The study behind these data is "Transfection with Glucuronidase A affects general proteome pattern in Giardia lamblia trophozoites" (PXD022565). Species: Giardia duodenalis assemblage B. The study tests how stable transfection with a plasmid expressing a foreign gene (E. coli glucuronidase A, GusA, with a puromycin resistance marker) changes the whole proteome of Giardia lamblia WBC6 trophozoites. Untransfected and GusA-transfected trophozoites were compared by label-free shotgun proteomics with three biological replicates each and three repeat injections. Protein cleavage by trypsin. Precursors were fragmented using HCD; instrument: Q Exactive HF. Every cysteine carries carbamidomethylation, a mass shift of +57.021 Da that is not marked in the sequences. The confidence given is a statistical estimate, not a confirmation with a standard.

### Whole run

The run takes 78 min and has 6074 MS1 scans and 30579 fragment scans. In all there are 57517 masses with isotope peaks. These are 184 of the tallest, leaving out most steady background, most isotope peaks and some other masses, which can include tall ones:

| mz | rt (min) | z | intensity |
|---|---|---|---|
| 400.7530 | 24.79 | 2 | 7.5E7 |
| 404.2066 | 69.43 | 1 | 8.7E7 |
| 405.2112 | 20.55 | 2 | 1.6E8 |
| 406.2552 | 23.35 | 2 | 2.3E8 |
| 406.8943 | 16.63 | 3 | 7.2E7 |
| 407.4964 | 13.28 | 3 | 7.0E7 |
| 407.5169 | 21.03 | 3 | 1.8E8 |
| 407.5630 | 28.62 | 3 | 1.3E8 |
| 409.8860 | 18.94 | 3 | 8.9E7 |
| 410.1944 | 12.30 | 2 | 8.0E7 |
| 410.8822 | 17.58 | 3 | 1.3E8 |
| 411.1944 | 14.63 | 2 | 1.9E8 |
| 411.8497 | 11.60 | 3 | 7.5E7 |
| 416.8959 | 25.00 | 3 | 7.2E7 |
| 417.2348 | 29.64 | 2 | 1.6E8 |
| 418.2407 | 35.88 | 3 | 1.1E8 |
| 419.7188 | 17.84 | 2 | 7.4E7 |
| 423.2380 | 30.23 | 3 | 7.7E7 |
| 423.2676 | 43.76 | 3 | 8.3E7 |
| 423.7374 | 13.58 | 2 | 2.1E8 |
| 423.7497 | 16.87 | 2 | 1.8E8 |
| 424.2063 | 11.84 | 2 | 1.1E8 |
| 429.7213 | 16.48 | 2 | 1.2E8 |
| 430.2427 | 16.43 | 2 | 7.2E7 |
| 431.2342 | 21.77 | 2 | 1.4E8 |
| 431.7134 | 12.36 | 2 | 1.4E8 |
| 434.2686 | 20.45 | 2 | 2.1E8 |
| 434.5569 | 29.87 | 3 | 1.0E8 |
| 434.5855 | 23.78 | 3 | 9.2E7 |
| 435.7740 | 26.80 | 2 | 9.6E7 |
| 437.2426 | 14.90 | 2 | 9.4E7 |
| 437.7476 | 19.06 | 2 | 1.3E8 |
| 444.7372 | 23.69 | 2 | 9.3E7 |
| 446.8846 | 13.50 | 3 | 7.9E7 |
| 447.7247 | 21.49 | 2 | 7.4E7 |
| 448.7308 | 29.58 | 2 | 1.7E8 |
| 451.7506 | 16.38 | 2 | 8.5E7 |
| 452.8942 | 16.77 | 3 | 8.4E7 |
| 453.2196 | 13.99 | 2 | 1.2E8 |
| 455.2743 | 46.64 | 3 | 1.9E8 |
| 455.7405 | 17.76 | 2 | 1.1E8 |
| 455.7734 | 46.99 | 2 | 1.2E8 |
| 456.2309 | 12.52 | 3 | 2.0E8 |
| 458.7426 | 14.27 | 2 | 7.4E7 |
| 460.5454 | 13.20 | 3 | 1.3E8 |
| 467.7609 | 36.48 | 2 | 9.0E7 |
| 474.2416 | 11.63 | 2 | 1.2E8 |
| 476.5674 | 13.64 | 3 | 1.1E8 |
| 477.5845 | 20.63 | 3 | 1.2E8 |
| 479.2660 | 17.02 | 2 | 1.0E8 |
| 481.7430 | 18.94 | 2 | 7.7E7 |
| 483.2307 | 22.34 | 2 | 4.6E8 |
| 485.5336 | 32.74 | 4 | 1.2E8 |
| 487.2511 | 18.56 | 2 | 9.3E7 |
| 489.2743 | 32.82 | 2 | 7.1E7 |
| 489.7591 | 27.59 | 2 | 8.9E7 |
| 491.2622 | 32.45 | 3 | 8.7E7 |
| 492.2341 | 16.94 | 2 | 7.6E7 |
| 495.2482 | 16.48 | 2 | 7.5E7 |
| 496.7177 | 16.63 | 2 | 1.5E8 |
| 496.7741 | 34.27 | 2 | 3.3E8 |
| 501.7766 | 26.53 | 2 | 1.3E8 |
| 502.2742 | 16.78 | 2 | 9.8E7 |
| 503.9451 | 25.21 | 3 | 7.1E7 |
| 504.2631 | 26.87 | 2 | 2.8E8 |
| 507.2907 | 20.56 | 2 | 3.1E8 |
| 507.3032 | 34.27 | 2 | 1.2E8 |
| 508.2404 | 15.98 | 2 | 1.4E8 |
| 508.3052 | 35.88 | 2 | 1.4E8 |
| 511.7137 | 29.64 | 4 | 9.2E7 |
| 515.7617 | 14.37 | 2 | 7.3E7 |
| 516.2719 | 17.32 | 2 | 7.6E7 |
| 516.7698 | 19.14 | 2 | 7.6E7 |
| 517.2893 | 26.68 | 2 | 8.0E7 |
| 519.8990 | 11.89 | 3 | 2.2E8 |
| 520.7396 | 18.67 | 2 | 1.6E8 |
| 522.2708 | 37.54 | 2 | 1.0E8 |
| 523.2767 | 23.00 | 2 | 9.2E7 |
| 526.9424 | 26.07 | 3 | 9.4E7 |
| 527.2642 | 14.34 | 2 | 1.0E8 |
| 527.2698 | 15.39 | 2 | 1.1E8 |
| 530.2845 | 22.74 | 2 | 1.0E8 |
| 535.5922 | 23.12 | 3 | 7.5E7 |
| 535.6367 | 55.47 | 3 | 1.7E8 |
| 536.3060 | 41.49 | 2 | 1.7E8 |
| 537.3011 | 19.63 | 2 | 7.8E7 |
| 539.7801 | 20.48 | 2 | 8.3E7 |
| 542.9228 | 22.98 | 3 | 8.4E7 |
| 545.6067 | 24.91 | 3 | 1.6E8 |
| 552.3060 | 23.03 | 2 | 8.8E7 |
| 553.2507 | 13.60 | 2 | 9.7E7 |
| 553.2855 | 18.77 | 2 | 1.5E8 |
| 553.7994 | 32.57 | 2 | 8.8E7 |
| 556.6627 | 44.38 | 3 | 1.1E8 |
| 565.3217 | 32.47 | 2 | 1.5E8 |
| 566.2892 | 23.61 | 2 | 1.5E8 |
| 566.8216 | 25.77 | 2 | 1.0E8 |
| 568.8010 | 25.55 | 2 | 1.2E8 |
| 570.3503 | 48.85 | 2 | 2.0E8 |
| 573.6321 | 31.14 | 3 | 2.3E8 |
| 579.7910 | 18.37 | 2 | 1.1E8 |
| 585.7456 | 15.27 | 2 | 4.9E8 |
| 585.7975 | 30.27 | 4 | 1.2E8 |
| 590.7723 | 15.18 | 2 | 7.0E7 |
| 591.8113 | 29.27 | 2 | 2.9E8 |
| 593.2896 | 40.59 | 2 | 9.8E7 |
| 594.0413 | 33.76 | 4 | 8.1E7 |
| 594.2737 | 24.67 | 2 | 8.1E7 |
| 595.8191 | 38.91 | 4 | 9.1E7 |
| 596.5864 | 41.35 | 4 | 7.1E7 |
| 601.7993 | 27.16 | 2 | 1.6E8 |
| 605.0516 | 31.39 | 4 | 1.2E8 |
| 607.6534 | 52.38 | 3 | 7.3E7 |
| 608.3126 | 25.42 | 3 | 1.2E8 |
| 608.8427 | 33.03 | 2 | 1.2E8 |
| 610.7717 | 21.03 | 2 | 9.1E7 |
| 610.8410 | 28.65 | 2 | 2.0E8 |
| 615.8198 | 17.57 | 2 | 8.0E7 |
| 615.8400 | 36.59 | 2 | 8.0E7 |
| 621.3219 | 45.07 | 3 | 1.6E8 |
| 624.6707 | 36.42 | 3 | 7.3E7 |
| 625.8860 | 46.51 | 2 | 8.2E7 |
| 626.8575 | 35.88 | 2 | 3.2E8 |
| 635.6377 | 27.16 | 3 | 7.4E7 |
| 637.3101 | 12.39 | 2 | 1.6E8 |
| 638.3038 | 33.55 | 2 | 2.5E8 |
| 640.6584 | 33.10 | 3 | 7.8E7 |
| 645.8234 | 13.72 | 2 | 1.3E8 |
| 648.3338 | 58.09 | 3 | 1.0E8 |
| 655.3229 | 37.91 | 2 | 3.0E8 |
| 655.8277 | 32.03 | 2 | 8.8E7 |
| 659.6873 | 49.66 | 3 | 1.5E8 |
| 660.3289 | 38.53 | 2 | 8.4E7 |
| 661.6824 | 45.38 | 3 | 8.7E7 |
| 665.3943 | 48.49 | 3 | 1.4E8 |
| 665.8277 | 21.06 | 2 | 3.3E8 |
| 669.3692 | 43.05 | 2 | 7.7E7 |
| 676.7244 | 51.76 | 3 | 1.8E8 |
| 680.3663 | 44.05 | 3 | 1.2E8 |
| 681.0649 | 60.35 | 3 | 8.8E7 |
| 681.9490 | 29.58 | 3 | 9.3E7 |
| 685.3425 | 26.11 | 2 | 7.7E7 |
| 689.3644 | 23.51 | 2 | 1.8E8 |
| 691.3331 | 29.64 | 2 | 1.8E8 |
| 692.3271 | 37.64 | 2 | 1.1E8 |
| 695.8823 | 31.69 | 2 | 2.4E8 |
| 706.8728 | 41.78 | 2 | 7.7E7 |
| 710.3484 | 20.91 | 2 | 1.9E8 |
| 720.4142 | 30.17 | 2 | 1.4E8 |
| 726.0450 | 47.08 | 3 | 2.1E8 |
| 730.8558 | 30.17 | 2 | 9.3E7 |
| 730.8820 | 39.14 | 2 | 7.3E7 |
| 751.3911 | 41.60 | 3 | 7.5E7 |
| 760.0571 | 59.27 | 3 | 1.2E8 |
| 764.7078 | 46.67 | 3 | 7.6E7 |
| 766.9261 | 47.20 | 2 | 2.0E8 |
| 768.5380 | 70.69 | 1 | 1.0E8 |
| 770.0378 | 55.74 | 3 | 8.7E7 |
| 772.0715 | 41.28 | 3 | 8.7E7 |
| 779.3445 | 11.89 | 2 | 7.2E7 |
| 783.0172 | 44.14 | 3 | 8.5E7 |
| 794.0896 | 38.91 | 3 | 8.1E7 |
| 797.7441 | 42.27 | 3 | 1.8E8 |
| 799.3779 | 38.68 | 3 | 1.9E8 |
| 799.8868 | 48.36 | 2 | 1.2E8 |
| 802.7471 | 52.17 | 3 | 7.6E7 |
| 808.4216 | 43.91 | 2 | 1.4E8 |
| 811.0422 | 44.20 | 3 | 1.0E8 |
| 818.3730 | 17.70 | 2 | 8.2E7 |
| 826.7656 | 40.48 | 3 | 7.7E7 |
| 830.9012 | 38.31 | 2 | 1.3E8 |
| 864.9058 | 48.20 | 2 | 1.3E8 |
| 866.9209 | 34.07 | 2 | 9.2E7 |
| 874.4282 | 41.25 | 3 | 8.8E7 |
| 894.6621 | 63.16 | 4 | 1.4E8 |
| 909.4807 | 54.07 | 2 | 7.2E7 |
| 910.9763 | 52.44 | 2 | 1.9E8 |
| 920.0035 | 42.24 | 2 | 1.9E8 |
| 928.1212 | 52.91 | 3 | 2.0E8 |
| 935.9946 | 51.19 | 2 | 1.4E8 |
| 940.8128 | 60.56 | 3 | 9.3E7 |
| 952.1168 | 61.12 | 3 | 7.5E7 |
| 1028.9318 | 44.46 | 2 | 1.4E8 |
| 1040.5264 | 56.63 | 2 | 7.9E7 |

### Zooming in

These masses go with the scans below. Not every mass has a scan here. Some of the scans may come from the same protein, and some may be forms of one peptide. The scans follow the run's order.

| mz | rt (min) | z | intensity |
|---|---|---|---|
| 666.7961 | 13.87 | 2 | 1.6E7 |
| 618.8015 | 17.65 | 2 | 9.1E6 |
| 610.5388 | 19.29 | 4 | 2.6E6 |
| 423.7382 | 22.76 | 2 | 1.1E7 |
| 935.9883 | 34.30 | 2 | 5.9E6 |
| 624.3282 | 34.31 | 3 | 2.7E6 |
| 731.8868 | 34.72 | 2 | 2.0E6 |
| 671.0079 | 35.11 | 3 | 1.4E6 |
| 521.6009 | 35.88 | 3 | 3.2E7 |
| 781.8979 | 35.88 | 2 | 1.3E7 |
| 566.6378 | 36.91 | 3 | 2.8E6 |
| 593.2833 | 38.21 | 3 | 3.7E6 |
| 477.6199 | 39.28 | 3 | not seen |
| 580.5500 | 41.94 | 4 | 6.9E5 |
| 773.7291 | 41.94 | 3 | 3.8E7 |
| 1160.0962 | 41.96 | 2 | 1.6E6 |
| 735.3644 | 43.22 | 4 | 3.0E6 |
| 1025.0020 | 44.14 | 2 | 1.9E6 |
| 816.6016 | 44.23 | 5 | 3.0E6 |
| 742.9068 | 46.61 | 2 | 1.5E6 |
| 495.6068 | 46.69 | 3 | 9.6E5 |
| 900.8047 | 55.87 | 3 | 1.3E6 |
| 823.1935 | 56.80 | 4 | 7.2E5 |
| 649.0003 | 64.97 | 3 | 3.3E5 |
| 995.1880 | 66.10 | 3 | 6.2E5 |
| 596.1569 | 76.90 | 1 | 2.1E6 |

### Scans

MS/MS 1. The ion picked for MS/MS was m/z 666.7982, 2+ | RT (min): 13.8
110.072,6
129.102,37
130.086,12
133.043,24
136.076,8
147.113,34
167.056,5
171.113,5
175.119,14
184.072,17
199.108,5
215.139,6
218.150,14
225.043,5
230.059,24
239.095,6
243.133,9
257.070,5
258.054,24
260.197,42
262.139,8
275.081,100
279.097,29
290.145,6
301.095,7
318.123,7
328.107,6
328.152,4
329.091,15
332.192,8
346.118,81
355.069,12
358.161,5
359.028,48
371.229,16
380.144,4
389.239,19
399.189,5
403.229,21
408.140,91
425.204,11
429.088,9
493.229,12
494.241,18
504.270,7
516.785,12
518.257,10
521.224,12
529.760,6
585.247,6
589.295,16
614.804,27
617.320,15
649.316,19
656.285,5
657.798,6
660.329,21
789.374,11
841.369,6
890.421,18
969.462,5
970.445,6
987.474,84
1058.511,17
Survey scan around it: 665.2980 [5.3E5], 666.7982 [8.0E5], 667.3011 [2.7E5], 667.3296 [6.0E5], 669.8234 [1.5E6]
Top hit: CNAPTEAADANAK
Posterior probability: 99%
Interpreted peaks: 129.102 is y1-H2O, 130.086 is y1-NH3, 133.043 is a1, 147.113 is y1, 171.113 is int PT-CO, 199.108 is int PT, 218.150 is y2, 257.070 is b2-H2O, 258.054 is b2-NH3, 275.081 is b2, 318.123 is a3, 328.107 is b3-H2O, 328.152 is int PTE, 329.091 is b3-NH3, 332.192 is y3, 346.118 is b3, 399.189 is int APTE, 403.229 is y4, 494.241 is y10^2+, 518.257 is y5, 529.760 is y11^2+, 585.247 is int PTEAAD, 589.295 is y6, 660.329 is y7, 789.374 is y8, 890.421 is y9, 969.462 is y10-H2O, 970.445 is y10-NH3, 987.474 is y10, 1058.511 is y11

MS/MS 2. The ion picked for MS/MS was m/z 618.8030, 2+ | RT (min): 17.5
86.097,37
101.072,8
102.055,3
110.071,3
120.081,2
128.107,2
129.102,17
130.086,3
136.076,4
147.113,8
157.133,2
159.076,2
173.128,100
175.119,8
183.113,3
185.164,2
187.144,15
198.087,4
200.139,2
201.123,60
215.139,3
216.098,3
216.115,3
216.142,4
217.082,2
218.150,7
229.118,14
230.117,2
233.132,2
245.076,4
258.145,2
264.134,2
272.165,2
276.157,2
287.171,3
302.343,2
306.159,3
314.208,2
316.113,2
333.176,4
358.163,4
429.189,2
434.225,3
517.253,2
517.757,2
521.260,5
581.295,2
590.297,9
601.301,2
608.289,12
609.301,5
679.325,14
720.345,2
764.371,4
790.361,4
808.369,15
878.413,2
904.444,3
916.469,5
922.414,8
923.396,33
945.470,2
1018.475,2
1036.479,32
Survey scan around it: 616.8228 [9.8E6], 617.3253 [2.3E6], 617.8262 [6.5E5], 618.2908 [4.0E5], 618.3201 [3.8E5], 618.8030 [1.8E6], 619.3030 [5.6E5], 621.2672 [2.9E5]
Top hit: TVIDEASSTDAK
Posterior probability: 99%
Interpreted peaks: 86.097 is immonium L/I, 102.055 is immonium E, 129.102 is y1-H2O, 130.086 is y1-NH3, 147.113 is y1, 159.076 is int AS, 173.128 is a2, 183.113 is b2-H2O, 200.139 is y2-H2O, 201.123 is b2, 217.082 is int TD, 218.150 is y2, 229.118 is int ID, 245.076 is int DE, 314.208 is b3, 316.113 is int DEA, 333.176 is y3, 358.163 is int IDE, 434.225 is y4, 521.260 is y5, 608.289 is y6, 679.325 is y7, 790.361 is y8-H2O, 808.369 is y8, 923.396 is y9, 1018.475 is y10-H2O, 1036.479 is y10

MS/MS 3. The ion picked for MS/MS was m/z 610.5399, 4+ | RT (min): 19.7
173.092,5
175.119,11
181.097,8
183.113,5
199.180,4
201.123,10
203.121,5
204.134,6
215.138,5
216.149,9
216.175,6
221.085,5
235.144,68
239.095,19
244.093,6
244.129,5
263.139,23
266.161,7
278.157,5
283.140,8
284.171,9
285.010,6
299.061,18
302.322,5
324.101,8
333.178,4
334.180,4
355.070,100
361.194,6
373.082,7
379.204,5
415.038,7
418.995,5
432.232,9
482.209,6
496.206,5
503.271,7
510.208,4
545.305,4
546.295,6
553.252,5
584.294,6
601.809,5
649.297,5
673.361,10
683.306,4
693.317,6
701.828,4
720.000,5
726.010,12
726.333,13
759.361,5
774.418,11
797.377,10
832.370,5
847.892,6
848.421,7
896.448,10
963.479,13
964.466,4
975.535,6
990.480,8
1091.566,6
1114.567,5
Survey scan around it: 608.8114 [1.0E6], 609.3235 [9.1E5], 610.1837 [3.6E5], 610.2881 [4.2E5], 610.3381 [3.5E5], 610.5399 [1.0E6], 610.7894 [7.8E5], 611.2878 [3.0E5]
Top hit: unknown

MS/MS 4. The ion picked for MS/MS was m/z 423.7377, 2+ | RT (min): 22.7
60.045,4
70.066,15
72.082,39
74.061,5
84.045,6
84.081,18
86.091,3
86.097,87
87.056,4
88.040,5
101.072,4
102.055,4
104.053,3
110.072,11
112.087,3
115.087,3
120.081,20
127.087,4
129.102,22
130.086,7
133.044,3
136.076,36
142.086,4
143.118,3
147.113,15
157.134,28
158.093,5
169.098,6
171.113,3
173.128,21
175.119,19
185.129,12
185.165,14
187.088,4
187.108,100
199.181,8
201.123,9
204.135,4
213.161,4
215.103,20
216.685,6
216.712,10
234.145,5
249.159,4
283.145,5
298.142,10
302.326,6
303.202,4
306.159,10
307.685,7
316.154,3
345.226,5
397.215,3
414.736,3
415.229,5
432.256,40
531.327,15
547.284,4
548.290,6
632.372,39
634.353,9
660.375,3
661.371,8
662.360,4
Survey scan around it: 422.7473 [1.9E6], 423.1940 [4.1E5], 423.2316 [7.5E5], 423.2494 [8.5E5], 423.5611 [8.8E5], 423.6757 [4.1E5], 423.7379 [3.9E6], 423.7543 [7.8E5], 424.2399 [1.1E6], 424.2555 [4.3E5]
Top hit: DVTVSGLR
Posterior probability: 99%
Interpreted peaks: 60.045 is immonium S, 72.082 is immonium V, 74.061 is immonium T, 86.097 is immonium L/I, 88.040 is a1, 112.087 is immonium R-NH3, 143.118 is int GL-CO, 158.093 is y1-NH3, 171.113 is int GL, 173.128 is int VT-CO, 175.119 is y1, 187.108 is a2, 201.123 is int VT, 215.103 is b2, 298.142 is b3-H2O, 307.685 is y6-H2O^2+, 316.154 is b3, 345.226 is y3, 397.215 is b4-H2O, 414.736 is p-H2O^2+, 415.229 is p-NH3^2+, 432.256 is y4, 531.327 is y5, 632.372 is y6

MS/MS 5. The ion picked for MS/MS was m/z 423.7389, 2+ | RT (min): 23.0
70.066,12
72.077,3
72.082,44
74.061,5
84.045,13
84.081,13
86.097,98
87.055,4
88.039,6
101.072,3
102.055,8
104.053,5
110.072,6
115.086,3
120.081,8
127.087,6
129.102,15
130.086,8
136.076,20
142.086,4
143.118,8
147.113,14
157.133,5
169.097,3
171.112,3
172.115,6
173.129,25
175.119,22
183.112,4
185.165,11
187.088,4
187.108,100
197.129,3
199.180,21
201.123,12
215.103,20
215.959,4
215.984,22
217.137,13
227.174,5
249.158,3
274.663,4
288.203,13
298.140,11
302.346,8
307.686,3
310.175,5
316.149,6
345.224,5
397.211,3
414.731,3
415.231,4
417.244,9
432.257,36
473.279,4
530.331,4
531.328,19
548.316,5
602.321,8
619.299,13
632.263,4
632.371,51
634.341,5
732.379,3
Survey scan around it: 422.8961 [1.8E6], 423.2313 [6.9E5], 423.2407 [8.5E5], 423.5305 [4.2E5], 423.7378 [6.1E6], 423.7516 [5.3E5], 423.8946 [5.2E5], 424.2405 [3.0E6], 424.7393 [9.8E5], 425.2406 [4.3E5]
Same precursor as scan 4 and at about the same time. The peaks in common include that scan's b2, b3, y1, y3, y4, y5 and y6.
Top hit: DVTVSGLR
Posterior probability: 99%
Interpreted peaks: 72.082 is immonium V, 74.061 is immonium T, 86.097 is immonium L/I, 88.039 is a1, 143.118 is int GL-CO, 171.112 is int GL, 173.129 is int VT-CO, 175.119 is y1, 183.112 is int VT-H2O, 187.108 is a2, 201.123 is int VT, 215.103 is b2, 288.203 is y2, 298.140 is b3-H2O, 307.686 is y6-H2O^2+, 316.149 is b3, 345.224 is y3, 397.211 is b4-H2O, 414.731 is p-H2O^2+, 432.257 is y4, 531.328 is y5, 632.371 is y6

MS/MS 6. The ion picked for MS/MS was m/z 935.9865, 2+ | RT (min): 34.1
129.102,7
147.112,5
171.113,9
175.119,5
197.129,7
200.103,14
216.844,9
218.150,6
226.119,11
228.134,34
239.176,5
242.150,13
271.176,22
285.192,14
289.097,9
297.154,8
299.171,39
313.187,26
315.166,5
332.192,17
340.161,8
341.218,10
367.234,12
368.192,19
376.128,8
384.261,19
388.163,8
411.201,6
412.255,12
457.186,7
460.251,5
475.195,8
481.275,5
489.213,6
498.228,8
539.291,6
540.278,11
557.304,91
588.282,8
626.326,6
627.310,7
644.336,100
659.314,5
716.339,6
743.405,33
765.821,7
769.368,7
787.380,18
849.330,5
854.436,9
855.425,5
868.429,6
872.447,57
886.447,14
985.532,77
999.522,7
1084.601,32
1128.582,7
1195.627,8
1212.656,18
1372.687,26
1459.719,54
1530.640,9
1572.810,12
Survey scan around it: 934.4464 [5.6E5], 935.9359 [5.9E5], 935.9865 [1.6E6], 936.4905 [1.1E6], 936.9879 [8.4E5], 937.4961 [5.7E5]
Top hit: VAGALSCQVIEVSPQNAK
Posterior probability: 99%
Interpreted peaks: 129.102 is y1-H2O, 147.112 is y1, 171.113 is b2, 200.103 is int AGA, 218.150 is y2, 226.119 is int PQ, 228.134 is b3, 242.150 is int GAL, 271.176 is a4, 289.097 is int CQ, 299.171 is b4, 313.187 is int AGAL, 315.166 is y3-NH3, 332.192 is y3, 340.161 is int PQN, 341.218 is int QVI, 376.128 is int SCQ, 384.261 is a5, 388.163 is int CQV, 411.201 is int PQNA, 412.255 is b5, 460.251 is y4, 475.195 is int SCQV, 481.275 is b6-H2O, 489.213 is int LSCQ, 540.278 is y5-NH3, 557.304 is y5, 626.326 is y6-H2O, 627.310 is y6-NH3, 644.336 is y6, 659.314 is b7, 743.405 is y7, 769.368 is b8-H2O, 787.380 is b8, 854.436 is y8-H2O, 855.425 is y8-NH3, 868.429 is b9-H2O, 872.447 is y8, 886.447 is b9, 985.532 is y9, 999.522 is b10, 1084.601 is y10, 1128.582 is b11, 1195.627 is y11-NH3, 1212.656 is y11, 1372.687 is y12, 1459.719 is y13, 1572.810 is y14

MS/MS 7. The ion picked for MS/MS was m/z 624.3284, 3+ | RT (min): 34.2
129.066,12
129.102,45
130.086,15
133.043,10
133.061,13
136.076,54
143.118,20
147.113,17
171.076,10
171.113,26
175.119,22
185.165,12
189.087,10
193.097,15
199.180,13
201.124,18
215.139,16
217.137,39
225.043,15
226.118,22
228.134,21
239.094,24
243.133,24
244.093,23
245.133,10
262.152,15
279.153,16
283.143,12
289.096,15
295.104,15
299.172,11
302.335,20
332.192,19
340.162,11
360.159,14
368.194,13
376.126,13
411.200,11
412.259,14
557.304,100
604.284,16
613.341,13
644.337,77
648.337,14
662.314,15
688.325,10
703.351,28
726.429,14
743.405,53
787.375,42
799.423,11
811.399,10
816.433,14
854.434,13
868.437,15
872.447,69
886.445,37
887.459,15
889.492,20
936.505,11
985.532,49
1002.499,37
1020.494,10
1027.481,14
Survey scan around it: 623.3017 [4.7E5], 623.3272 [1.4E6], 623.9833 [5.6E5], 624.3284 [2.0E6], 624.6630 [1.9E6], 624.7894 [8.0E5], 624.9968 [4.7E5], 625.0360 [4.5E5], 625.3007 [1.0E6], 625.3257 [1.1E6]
The same neutral mass as scan 6, at another charge and at about the same time. Shared peaks include that scan's b9, y1, y3, y5, y6, y7, y8 and y9.
Top hit: VAGALSCQVIEVSPQNAK
Posterior probability: 99%
Interpreted peaks: 129.066 is int AG, 129.102 is y1-H2O, 130.086 is y1-NH3, 133.043 is immonium C(cam), 143.118 is a2, 147.113 is y1, 171.113 is b2, 201.124 is y2-NH3, 215.139 is int IE-CO, 226.118 is int PQ, 228.134 is b3, 243.133 is int IE, 279.153 is y5^2+, 289.096 is int CQ, 299.172 is b4, 332.192 is y3, 340.162 is int PQN, 376.126 is int SCQ, 411.200 is int PQNA, 412.259 is b5, 557.304 is y5, 644.337 is y6, 743.405 is y7, 787.375 is b8, 854.434 is y8-H2O, 868.437 is b9-H2O, 872.447 is y8, 886.445 is b9, 985.532 is y9

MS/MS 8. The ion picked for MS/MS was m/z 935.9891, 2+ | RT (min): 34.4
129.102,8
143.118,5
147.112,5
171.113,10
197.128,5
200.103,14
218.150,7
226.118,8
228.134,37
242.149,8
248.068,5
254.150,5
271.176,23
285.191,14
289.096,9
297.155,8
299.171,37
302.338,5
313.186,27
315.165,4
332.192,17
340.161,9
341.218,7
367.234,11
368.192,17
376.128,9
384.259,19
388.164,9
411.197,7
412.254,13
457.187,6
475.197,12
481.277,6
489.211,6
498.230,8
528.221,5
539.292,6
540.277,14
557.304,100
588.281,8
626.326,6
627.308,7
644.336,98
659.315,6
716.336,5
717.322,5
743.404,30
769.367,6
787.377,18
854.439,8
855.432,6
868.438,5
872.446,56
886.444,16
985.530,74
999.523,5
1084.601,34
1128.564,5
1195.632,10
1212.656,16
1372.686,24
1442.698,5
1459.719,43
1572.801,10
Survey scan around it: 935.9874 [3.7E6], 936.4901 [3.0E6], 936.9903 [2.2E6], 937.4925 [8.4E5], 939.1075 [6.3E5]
The same neutral mass as scan 7, in a different charge state and at about the same time. The peaks in common include scan 7's b9, y1, y3, y5, y6, y7, y8 and y9.
Top hit: VAGALSCQVIEVSPQNAK
Posterior probability: 99%
Interpreted peaks: 129.102 is y1-H2O, 143.118 is a2, 147.112 is y1, 171.113 is b2, 200.103 is int AGA, 218.150 is y2, 226.118 is int PQ, 228.134 is b3, 242.149 is int GAL, 248.068 is int SC, 271.176 is a4, 289.096 is int CQ, 299.171 is b4, 313.186 is int AGAL, 315.165 is y3-NH3, 332.192 is y3, 340.161 is int PQN, 341.218 is int QVI, 376.128 is int SCQ, 384.259 is a5, 388.164 is int CQV, 411.197 is int PQNA, 412.254 is b5, 475.197 is int SCQV, 481.277 is b6-H2O, 489.211 is int LSCQ, 540.277 is y5-NH3, 557.304 is y5, 626.326 is y6-H2O, 627.308 is y6-NH3, 644.336 is y6, 659.315 is b7, 743.404 is y7, 769.367 is b8-H2O, 787.377 is b8, 854.439 is y8-H2O, 868.438 is b9-H2O, 872.446 is y8, 886.444 is b9, 985.530 is y9, 999.523 is b10, 1084.601 is y10, 1128.564 is b11, 1195.632 is y11-NH3, 1212.656 is y11, 1372.686 is y12, 1442.698 is y13-NH3, 1459.719 is y13, 1572.801 is y14

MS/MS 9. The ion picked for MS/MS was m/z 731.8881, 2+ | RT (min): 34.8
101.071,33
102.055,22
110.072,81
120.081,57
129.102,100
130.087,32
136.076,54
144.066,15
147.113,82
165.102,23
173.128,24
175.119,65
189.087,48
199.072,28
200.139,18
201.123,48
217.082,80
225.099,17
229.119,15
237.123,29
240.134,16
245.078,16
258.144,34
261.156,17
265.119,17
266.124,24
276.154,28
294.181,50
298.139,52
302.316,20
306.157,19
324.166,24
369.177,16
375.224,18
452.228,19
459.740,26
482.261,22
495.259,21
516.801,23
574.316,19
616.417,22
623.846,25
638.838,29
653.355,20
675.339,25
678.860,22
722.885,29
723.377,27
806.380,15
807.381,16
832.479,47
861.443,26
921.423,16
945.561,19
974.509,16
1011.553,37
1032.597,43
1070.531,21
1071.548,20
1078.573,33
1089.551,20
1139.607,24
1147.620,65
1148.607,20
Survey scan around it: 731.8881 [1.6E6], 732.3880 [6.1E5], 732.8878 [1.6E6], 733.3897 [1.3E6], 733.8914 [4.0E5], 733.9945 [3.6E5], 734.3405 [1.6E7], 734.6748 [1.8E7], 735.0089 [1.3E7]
Top hit: DTVDSLTDKLVEK
Posterior probability: 98%
Interpreted peaks: 102.055 is immonium E, 129.102 is y1-H2O, 130.087 is y1-NH3, 147.113 is y1, 189.087 is a2, 199.072 is b2-H2O, 217.082 is b2, 258.144 is y2-H2O, 276.154 is y2, 298.139 is b3-H2O, 375.224 is y3, 516.801 is y9^2+, 574.316 is y10^2+, 623.846 is y11^2+, 722.885 is p-H2O^2+, 723.377 is p-NH3^2+, 832.479 is y7, 945.561 is y8, 1032.597 is y9, 1070.531 is b10-H2O, 1147.620 is y10

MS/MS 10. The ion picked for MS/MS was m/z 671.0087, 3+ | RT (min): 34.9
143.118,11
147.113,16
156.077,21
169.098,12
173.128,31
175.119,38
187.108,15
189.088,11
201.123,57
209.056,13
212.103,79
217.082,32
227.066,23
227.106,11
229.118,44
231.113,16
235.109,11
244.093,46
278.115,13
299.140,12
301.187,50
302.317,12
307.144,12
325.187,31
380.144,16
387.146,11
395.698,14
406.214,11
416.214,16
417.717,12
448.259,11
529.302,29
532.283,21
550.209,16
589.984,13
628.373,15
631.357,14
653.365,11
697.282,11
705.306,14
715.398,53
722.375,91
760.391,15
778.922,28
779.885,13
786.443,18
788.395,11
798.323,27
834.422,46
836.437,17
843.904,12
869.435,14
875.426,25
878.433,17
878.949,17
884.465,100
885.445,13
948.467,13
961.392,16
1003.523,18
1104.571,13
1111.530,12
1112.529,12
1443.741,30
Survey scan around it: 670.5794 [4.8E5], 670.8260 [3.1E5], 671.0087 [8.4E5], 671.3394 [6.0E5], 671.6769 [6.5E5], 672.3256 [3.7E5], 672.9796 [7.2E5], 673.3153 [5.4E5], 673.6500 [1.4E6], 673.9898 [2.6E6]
Top hit: DQPNLPELTKDEVSAQAR
Posterior probability: 99%
Interpreted peaks: 175.119 is y1, 227.066 is b2-NH3, 244.093 is b2, 325.187 is int PNL, 532.283 is y5, 589.984 is y16^3+, 631.357 is y6, 722.375 is y13^2+, 760.391 is y7, 778.922 is y14^2+, 875.426 is y8, 884.465 is y16^2+, 1003.523 is y9, 1104.571 is y10, 1443.741 is y13

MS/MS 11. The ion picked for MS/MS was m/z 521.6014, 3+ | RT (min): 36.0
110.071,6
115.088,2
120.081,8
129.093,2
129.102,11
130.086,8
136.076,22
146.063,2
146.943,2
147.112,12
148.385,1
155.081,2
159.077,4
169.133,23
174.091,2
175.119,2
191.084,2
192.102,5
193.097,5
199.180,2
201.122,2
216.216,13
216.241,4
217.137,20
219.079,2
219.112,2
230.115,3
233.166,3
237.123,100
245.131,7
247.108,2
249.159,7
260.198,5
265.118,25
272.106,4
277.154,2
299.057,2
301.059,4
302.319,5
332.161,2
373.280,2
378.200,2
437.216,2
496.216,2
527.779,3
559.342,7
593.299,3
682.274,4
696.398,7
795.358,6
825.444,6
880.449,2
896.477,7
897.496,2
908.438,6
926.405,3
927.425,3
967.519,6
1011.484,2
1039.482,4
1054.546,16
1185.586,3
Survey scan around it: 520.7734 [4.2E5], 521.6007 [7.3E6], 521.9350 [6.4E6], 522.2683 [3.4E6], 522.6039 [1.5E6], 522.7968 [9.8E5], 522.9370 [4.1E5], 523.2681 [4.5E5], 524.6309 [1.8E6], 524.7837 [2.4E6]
Top hit: TYLMSAAEHGELLK
Posterior probability: 99%
Interpreted peaks: 110.071 is immonium H, 129.102 is y1-H2O, 130.086 is y1-NH3, 136.076 is immonium Y, 147.112 is y1, 159.077 is int SA, 191.084 is int MS-CO, 217.137 is int LM-CO, 219.079 is int MS, 230.115 is int SAA, 237.123 is a2, 245.131 is int LM, 247.108 is b2-H2O, 249.159 is int YL-CO, 260.198 is y2, 265.118 is b2, 277.154 is int YL, 332.161 is int LMS, 373.280 is y3, 378.200 is b3, 437.216 is int HGEL, 527.779 is y10^2+, 559.342 is y5, 593.299 is y11^2+, 696.398 is y6, 825.444 is y7, 896.477 is y8, 967.519 is y9, 1054.546 is y10, 1185.586 is y11

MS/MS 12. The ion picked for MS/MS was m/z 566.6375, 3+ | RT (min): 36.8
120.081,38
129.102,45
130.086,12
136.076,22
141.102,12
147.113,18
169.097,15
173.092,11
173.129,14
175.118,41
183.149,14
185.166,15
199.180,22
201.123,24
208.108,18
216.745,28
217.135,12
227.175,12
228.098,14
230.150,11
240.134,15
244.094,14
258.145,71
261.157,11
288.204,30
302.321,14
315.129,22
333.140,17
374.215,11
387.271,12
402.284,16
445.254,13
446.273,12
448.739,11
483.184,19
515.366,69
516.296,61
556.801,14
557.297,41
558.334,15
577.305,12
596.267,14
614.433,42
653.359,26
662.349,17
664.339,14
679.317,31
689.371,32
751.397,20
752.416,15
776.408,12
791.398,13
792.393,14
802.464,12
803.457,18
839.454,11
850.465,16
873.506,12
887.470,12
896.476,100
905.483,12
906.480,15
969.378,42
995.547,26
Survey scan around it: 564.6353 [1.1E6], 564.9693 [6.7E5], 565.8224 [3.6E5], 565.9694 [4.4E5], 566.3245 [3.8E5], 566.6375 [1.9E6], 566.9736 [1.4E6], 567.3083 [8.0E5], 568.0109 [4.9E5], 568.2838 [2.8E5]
Top hit: SGILSSSAVGSVHPMLR
Posterior probability: 99%
Interpreted peaks: 175.118 is y1, 230.150 is a3, 240.134 is b3-H2O, 258.145 is b3, 288.204 is y2, 333.140 is int SSSA, 448.739 is y8^2+, 516.296 is y4, 577.305 is y11^2+, 653.359 is y5, 664.339 is y13^2+, 752.416 is y6, 839.454 is y7, 896.476 is y8, 995.547 is y9

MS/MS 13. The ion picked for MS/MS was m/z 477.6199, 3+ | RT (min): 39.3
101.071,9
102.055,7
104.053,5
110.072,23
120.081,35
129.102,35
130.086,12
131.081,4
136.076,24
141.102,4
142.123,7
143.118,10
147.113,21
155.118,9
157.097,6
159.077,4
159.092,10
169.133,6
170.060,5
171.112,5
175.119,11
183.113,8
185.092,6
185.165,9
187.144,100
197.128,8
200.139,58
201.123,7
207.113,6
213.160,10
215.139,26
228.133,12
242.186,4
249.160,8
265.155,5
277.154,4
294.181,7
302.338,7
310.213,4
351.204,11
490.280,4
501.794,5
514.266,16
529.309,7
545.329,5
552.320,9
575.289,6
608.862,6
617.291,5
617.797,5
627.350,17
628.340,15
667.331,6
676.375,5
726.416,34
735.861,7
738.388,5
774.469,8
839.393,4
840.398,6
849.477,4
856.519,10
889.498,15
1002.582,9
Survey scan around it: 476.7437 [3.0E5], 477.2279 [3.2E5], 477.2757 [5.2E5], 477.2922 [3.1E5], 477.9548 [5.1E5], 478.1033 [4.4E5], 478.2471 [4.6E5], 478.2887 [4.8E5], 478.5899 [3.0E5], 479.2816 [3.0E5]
Top hit: TILTLDGESILKK
Posterior probability: 99%
Interpreted peaks: 102.055 is immonium E, 129.102 is y1-H2O, 130.086 is y1-NH3, 147.113 is y1, 187.144 is a2, 197.128 is b2-H2O, 215.139 is b2, 310.213 is b3-H2O, 501.794 is y9^2+, 552.320 is y10^2+, 608.862 is y11^2+, 774.469 is y7, 889.498 is y8, 1002.582 is y9
Apparently also in the isolation window: NIVLYGFK/2 at m/z 477.28, with 228.133 is b2, 294.181 is y2, 351.204 is y3, 514.266 is y4, 627.350 is y5, 726.416 is y6

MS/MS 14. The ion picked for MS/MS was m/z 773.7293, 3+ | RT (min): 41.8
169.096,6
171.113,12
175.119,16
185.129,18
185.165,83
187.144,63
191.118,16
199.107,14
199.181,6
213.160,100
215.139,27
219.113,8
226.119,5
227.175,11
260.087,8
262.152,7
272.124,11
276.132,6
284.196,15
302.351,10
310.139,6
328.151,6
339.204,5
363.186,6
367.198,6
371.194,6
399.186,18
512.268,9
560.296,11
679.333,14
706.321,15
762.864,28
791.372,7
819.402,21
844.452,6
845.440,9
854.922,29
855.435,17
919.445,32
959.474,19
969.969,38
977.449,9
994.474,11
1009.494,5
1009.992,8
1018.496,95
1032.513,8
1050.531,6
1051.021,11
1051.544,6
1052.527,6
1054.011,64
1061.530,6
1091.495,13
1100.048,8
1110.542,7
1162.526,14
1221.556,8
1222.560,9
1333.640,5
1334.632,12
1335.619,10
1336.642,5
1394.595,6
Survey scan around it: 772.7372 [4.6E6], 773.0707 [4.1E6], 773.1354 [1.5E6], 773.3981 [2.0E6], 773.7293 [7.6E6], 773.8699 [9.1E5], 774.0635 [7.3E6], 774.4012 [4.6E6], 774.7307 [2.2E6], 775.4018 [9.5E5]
Top hit: VLAPTEAIISTNDRYWQGER
Posterior probability: 99%
Interpreted peaks: 169.096 is int AP, 171.113 is int PT-CO, 175.119 is y1, 185.129 is int LA, 185.165 is a2, 199.107 is int PT, 199.181 is int II-CO, 213.160 is b2, 227.175 is int II, 284.196 is b3, 310.139 is int PTE-H2O, 328.151 is int PTE, 399.186 is int APTE, 512.268 is int PTEAI, 679.333 is y17^3+, 706.321 is y11^2+, 762.864 is y12^2+, 819.402 is y13^2+, 854.922 is y14^2+, 919.445 is y15^2+, 969.969 is y16^2+, 977.449 is y7-NH3, 994.474 is y7, 1009.494 is y17-H2O^2+, 1009.992 is y17-NH3^2+, 1018.496 is y17^2+, 1054.011 is y18^2+, 1091.495 is y8-H2O, 1394.595 is y11-NH3

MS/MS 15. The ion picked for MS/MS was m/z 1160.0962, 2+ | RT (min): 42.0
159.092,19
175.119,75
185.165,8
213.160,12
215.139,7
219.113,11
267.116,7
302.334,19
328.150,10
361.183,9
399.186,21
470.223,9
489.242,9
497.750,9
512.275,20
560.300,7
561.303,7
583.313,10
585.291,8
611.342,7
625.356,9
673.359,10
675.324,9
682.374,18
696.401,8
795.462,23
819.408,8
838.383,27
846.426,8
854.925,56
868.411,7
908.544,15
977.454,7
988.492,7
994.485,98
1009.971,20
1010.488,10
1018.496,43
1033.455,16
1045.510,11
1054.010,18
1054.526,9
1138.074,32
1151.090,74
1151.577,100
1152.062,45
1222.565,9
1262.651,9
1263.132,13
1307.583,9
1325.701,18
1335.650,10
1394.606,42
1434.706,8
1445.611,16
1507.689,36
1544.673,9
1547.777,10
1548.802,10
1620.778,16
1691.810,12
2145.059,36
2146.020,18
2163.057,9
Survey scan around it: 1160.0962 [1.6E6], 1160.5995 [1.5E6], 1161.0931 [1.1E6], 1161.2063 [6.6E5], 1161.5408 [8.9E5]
The same neutral mass as scan 14, in a different charge state and at about the same time. Recurring here: scan 14's b2, y1, y7, y13^2+, y14^2+, y17^2+ and y18^2+.
Top hit: VLAPTEAIISTNDRYWQGER
Posterior probability: 90%
Interpreted peaks: 159.092 is immonium W, 175.119 is y1, 185.165 is a2, 213.160 is b2, 328.150 is int PTE, 361.183 is y3, 399.186 is int APTE, 489.242 is y4, 512.275 is int PTEAI, 611.342 is b6, 625.356 is int PTEAII, 675.324 is y5, 682.374 is b7, 795.462 is b8, 819.408 is y13^2+, 838.383 is y6, 854.925 is y14^2+, 908.544 is b9, 977.454 is y7-NH3, 994.485 is y7, 1009.971 is y17-NH3^2+, 1018.496 is y17^2+, 1045.510 is y18-NH3^2+, 1054.010 is y18^2+, 1151.090 is p-H2O^2+, 1151.577 is p-NH3^2+, 1307.583 is y10-NH3, 1325.701 is b13, 1394.606 is y11-NH3, 1507.689 is y12-NH3, 1620.778 is y13-NH3, 1691.810 is y14-NH3, 2145.059 is b19

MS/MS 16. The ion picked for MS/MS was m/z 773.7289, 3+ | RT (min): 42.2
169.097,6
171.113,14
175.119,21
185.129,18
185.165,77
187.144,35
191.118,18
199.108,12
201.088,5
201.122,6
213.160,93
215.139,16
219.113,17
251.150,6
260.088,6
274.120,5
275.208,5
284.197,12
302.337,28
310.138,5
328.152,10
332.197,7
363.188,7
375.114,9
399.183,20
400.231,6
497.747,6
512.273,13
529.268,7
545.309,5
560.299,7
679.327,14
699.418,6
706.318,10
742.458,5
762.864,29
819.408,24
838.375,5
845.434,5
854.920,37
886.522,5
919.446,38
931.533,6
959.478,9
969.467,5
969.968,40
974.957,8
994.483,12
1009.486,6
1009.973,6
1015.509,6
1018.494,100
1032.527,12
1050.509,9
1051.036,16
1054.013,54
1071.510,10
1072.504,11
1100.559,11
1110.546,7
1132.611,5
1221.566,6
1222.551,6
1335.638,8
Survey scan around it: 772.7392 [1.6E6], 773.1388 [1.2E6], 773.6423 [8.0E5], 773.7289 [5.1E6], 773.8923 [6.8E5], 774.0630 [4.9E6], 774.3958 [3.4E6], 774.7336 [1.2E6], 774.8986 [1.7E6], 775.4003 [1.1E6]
The same precursor as scan 14 and at about the same time. Shared peaks include that scan's y12^2+, y13^2+, y14^2+, y15^2+, y16^2+, y17^2+, y17^3+ and y18^2+.
Top hit: VLAPTEAIISTNDRYWQGER
Posterior probability: 99%
Interpreted peaks: 169.097 is int AP, 171.113 is int PT-CO, 175.119 is y1, 185.129 is int LA, 185.165 is a2, 199.108 is int PT, 201.088 is int EA, 201.122 is int IS, 213.160 is b2, 284.197 is b3, 310.138 is int PTE-H2O, 328.152 is int PTE, 497.747 is y7^2+, 512.273 is int PTEAI, 679.327 is y17^3+, 706.318 is y11^2+, 762.864 is y12^2+, 819.408 is y13^2+, 838.375 is y6, 854.920 is y14^2+, 919.446 is y15^2+, 969.968 is y16^2+, 994.483 is y7, 1009.486 is y17-H2O^2+, 1009.973 is y17-NH3^2+, 1018.494 is y17^2+, 1054.013 is y18^2+, 1110.546 is y19^2+

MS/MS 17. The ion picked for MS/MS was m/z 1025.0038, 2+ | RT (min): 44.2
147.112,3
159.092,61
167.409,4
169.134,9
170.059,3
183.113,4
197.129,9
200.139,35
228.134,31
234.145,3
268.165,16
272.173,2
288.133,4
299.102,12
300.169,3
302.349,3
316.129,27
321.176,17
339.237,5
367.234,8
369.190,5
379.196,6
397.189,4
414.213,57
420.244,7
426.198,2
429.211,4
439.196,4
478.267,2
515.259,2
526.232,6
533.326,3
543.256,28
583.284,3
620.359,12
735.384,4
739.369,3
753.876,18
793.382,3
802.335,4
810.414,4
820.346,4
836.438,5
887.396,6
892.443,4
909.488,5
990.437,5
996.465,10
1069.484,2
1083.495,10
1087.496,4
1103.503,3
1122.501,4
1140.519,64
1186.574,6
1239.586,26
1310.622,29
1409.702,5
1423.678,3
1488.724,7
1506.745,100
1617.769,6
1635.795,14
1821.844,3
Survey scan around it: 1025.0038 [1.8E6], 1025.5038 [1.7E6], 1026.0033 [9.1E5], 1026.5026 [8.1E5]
Top hit: NLWEPVAVGSCTDSLVSSK
Posterior probability: 99%
Interpreted peaks: 147.112 is y1, 159.092 is immonium W, 169.134 is int PV-CO, 197.129 is int PV, 200.139 is a2, 228.134 is b2, 234.145 is y2, 268.165 is int PVA, 288.133 is int WE-CO, 300.169 is int LW, 316.129 is int WE, 321.176 is y3, 367.234 is int PVAV, 397.189 is b3-NH3, 414.213 is b3, 420.244 is y4, 429.211 is int LWE, 515.259 is a4, 526.232 is b4-NH3, 533.326 is y5, 543.256 is b4, 620.359 is y6, 735.384 is y7, 739.369 is b6, 753.876 is y15^2+, 793.382 is b7-NH3, 810.414 is b7, 836.438 is y8, 909.488 is b8, 996.465 is y9, 1083.495 is y10, 1122.501 is y11-H2O, 1140.519 is y11, 1239.586 is y12, 1310.622 is y13, 1409.702 is y14, 1488.724 is y15-H2O, 1506.745 is y15, 1617.769 is y16-H2O, 1635.795 is y16

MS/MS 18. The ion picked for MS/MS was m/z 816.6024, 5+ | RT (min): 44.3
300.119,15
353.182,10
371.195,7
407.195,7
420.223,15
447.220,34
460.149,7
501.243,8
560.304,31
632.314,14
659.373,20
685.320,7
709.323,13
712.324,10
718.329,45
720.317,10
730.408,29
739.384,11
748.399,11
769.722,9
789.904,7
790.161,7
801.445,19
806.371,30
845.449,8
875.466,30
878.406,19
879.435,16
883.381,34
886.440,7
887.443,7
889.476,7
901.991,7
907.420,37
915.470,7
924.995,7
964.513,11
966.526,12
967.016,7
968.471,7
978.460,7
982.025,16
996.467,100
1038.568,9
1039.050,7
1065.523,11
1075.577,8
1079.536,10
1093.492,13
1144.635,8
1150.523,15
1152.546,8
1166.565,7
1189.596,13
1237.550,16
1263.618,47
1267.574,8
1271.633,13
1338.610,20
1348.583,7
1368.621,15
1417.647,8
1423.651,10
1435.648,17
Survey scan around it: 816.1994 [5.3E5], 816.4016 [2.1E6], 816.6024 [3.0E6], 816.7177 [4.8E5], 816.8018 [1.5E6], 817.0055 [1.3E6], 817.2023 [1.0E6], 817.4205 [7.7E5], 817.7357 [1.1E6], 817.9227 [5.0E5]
Top hit: AGKYPNKPGKYPSTSLLETNCAYLCPSDYAAVLGNEK at M+2
Posterior probability: 90%
Interpreted peaks: 300.119 is int PSD, 420.223 is b4, 447.220 is y4, 460.149 is int CPSD, 560.304 is y5, 632.314 is y12^2+, 659.373 is y6, 712.324 is y13^2+, 730.408 is y7, 769.722 is b21^3+, 801.445 is y8, 845.449 is b16^2+, 901.991 is b17^2+, 964.513 is y9, 966.526 is b18^2+, 1079.536 is y10, 1166.565 is y11, 1189.596 is b22^2+, 1263.618 is y12, 1423.651 is y13

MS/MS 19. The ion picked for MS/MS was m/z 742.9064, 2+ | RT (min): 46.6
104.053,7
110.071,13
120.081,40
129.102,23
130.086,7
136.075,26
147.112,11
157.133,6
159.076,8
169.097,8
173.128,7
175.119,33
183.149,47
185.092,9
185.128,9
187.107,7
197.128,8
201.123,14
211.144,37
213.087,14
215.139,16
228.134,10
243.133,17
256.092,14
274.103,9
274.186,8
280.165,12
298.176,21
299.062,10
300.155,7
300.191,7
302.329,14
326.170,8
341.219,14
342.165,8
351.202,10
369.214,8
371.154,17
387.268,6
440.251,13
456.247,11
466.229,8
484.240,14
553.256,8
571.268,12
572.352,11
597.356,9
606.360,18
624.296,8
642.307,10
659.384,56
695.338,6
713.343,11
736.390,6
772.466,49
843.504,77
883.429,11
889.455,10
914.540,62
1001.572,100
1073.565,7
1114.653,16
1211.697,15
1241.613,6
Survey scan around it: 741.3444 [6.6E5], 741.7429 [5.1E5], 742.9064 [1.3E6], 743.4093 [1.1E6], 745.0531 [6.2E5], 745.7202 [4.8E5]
Top hit: ASDPLSAAISNAIVR
Posterior probability: 99%
Interpreted peaks: 157.133 is int AI-CO, 159.076 is b2, 173.128 is int LS-CO, 175.119 is y1, 183.149 is int PL-CO, 185.092 is int DP-CO, 185.128 is int AI, 201.123 is int LS, 211.144 is int PL, 213.087 is int DP, 256.092 is b3-H2O, 274.103 is b3, 274.186 is y2, 280.165 is int PLS-H2O, 298.176 is int PLS, 326.170 is int DPL, 369.214 is int PLSA, 371.154 is b4, 387.268 is y3, 440.251 is int PLSAA, 456.247 is a5, 466.229 is b5-H2O, 484.240 is b5, 553.256 is b6-H2O, 571.268 is b6, 572.352 is y5, 597.356 is y12-H2O^2+, 606.360 is y12^2+, 624.296 is b7-H2O, 642.307 is b7, 659.384 is y6, 695.338 is b8-H2O, 713.343 is b8, 772.466 is y7, 843.504 is y8, 914.540 is y9, 1001.572 is y10, 1114.653 is y11, 1211.697 is y12

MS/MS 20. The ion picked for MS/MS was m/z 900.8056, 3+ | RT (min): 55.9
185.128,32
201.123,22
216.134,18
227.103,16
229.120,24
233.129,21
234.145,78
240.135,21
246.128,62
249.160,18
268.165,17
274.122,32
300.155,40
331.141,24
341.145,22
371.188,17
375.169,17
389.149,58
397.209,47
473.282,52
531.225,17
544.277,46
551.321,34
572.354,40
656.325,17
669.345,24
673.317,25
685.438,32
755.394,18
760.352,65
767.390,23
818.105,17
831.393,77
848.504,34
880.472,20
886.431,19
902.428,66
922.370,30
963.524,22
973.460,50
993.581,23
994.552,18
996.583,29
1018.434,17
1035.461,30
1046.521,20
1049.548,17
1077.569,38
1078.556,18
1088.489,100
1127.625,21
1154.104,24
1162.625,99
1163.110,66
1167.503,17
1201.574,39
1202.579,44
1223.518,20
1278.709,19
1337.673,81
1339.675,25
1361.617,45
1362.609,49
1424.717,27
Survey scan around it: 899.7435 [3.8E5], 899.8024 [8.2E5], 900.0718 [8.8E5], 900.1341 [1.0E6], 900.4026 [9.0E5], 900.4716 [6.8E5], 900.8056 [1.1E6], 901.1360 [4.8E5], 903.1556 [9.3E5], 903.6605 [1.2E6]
Top hit: KIPGITASEVMFSPYNDYLVALNR at M+2
Posterior probability: 90%
Interpreted peaks: 473.282 is y4, 572.354 is y5, 669.345 is y11^2+, 685.438 is y6, 848.504 is y7, 880.472 is b9-NH3, 963.524 is y8, 996.583 is b10, 1077.569 is y9, 1127.625 is b11, 1337.673 is y11, 1424.717 is y12

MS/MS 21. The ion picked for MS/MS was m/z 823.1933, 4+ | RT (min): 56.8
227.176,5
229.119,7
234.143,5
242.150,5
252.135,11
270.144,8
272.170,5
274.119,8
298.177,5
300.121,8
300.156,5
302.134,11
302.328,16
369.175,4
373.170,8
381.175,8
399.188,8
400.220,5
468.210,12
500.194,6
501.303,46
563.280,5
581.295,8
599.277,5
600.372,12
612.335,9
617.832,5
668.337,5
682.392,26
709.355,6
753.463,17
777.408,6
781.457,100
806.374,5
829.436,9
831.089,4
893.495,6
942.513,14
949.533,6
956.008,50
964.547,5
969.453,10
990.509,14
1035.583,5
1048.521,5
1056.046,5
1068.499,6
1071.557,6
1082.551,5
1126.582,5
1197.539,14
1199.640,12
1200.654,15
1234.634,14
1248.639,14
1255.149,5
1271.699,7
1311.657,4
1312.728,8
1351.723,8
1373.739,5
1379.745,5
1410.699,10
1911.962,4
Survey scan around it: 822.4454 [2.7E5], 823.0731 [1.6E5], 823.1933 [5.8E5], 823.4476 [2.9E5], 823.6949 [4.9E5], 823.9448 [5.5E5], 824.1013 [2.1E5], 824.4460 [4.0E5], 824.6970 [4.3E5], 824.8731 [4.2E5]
Top hit: VRDTPIVPATESLPSAEDVKEILNDVPGLSK
Posterior probability: 90%
Interpreted peaks: 227.176 is int IL, 234.143 is y2, 242.150 is y5-H2O^2+, 252.135 is int PAT-H2O, 270.144 is int PAT, 302.134 is int ATE, 369.175 is int DVPG, 399.188 is int PATE, 500.194 is int PSAED, 501.303 is y5, 600.372 is y6, 682.392 is b6, 753.463 is a7, 781.457 is b7, 829.436 is y8, 942.513 is y9, 949.533 is b9, 956.008 is y18^2+, 1056.046 is y20^2+, 1248.639 is b12-H2O, 1255.149 is y24^2+, 1312.728 is y12, 1379.745 is b13

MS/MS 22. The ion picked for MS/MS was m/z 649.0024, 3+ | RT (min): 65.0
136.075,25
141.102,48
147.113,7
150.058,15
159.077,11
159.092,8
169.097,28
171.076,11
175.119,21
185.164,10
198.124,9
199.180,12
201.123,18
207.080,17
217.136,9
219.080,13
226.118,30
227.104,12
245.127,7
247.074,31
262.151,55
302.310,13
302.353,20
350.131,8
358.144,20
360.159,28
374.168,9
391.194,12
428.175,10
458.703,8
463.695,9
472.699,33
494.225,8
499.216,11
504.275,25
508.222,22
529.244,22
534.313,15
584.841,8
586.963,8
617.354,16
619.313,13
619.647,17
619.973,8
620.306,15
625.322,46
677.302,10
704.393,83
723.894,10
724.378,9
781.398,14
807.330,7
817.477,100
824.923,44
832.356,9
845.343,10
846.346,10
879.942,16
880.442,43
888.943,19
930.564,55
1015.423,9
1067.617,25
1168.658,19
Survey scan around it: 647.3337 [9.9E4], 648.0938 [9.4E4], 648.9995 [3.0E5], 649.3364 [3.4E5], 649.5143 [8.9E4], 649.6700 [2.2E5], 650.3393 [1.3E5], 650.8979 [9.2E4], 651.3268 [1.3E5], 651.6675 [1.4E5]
Top hit: APQSDFMTHLLSLLESR
Posterior probability: 99%
Interpreted peaks: 141.102 is a2, 169.097 is b2, 175.119 is y1, 198.124 is int PQ-CO, 201.123 is int LS, 226.118 is int PQ, 245.127 is y2-NH3, 262.151 is y2, 374.168 is y3-NH3, 391.194 is y3, 428.175 is int PQSD, 499.216 is b5, 504.275 is y4, 508.222 is b9^2+, 534.313 is y9^2+, 584.841 is y10^2+, 617.354 is y5, 625.322 is y16^3+, 704.393 is y6, 723.894 is y12^2+, 781.398 is y13^2+, 817.477 is y7, 824.923 is y14^2+, 879.942 is y15-H2O^2+, 880.442 is y15-NH3^2+, 888.943 is y15^2+, 930.564 is y8, 1015.423 is b9, 1067.617 is y9, 1168.658 is y10

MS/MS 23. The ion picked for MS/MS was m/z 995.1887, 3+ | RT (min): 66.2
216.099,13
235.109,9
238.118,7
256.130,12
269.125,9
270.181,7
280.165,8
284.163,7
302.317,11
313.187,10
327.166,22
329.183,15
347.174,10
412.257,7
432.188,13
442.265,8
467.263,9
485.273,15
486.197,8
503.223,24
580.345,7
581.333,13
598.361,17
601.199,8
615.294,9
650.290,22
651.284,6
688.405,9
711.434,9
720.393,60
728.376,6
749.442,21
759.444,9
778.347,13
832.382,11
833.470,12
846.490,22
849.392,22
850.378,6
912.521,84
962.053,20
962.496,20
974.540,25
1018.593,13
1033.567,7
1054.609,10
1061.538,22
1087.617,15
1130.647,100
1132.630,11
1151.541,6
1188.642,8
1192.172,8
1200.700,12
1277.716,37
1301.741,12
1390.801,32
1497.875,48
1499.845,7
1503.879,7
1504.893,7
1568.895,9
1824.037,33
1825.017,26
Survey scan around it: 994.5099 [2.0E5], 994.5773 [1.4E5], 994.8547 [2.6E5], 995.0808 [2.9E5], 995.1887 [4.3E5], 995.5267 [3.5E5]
Top hit: unassigned
A peptide near this m/z would explain some peaks: VGISQILFPTVIPESFLK/2 at m/z 994.58, with 270.181 is b3, 485.273 is b5, 720.393 is y6, 1130.647 is y10, 1277.716 is y11, 1390.801 is y12, 1503.879 is y13

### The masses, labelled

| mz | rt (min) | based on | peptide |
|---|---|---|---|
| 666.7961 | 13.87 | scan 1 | CNAPTEAADANAK |
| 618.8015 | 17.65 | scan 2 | TVIDEASSTDAK |
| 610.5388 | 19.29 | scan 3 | unknown |
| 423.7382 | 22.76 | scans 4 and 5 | DVTVSGLR |
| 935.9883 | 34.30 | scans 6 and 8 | VAGALSCQVIEVSPQNAK |
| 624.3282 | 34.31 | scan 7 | VAGALSCQVIEVSPQNAK |
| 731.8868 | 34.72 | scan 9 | DTVDSLTDKLVEK |
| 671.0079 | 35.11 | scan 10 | DQPNLPELTKDEVSAQAR |
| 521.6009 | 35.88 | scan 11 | TYLMSAAEHGELLK |
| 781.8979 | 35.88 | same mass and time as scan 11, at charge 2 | TYLMSAAEHGELLK |
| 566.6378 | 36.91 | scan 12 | SGILSSSAVGSVHPMLR |
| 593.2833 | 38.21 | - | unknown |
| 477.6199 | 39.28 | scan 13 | TILTLDGESILKK |
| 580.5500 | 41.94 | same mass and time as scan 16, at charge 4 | VLAPTEAIISTNDRYWQGER |
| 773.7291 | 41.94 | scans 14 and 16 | VLAPTEAIISTNDRYWQGER |
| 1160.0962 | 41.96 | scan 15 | VLAPTEAIISTNDRYWQGER |
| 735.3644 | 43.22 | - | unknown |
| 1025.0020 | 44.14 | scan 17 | NLWEPVAVGSCTDSLVSSK |
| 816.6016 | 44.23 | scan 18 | AGKYPNKPGKYPSTSLLETNCAYLCPSDYAAVLGNEK at M+2 |
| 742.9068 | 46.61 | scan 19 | ASDPLSAAISNAIVR |
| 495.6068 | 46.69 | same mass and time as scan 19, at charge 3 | ASDPLSAAISNAIVR |
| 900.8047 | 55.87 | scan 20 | KIPGITASEVMFSPYNDYLVALNR at M+2 |
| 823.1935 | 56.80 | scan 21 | VRDTPIVPATESLPSAEDVKEILNDVPGLSK |
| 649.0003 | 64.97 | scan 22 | APQSDFMTHLLSLLESR |
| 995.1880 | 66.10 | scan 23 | unknown |
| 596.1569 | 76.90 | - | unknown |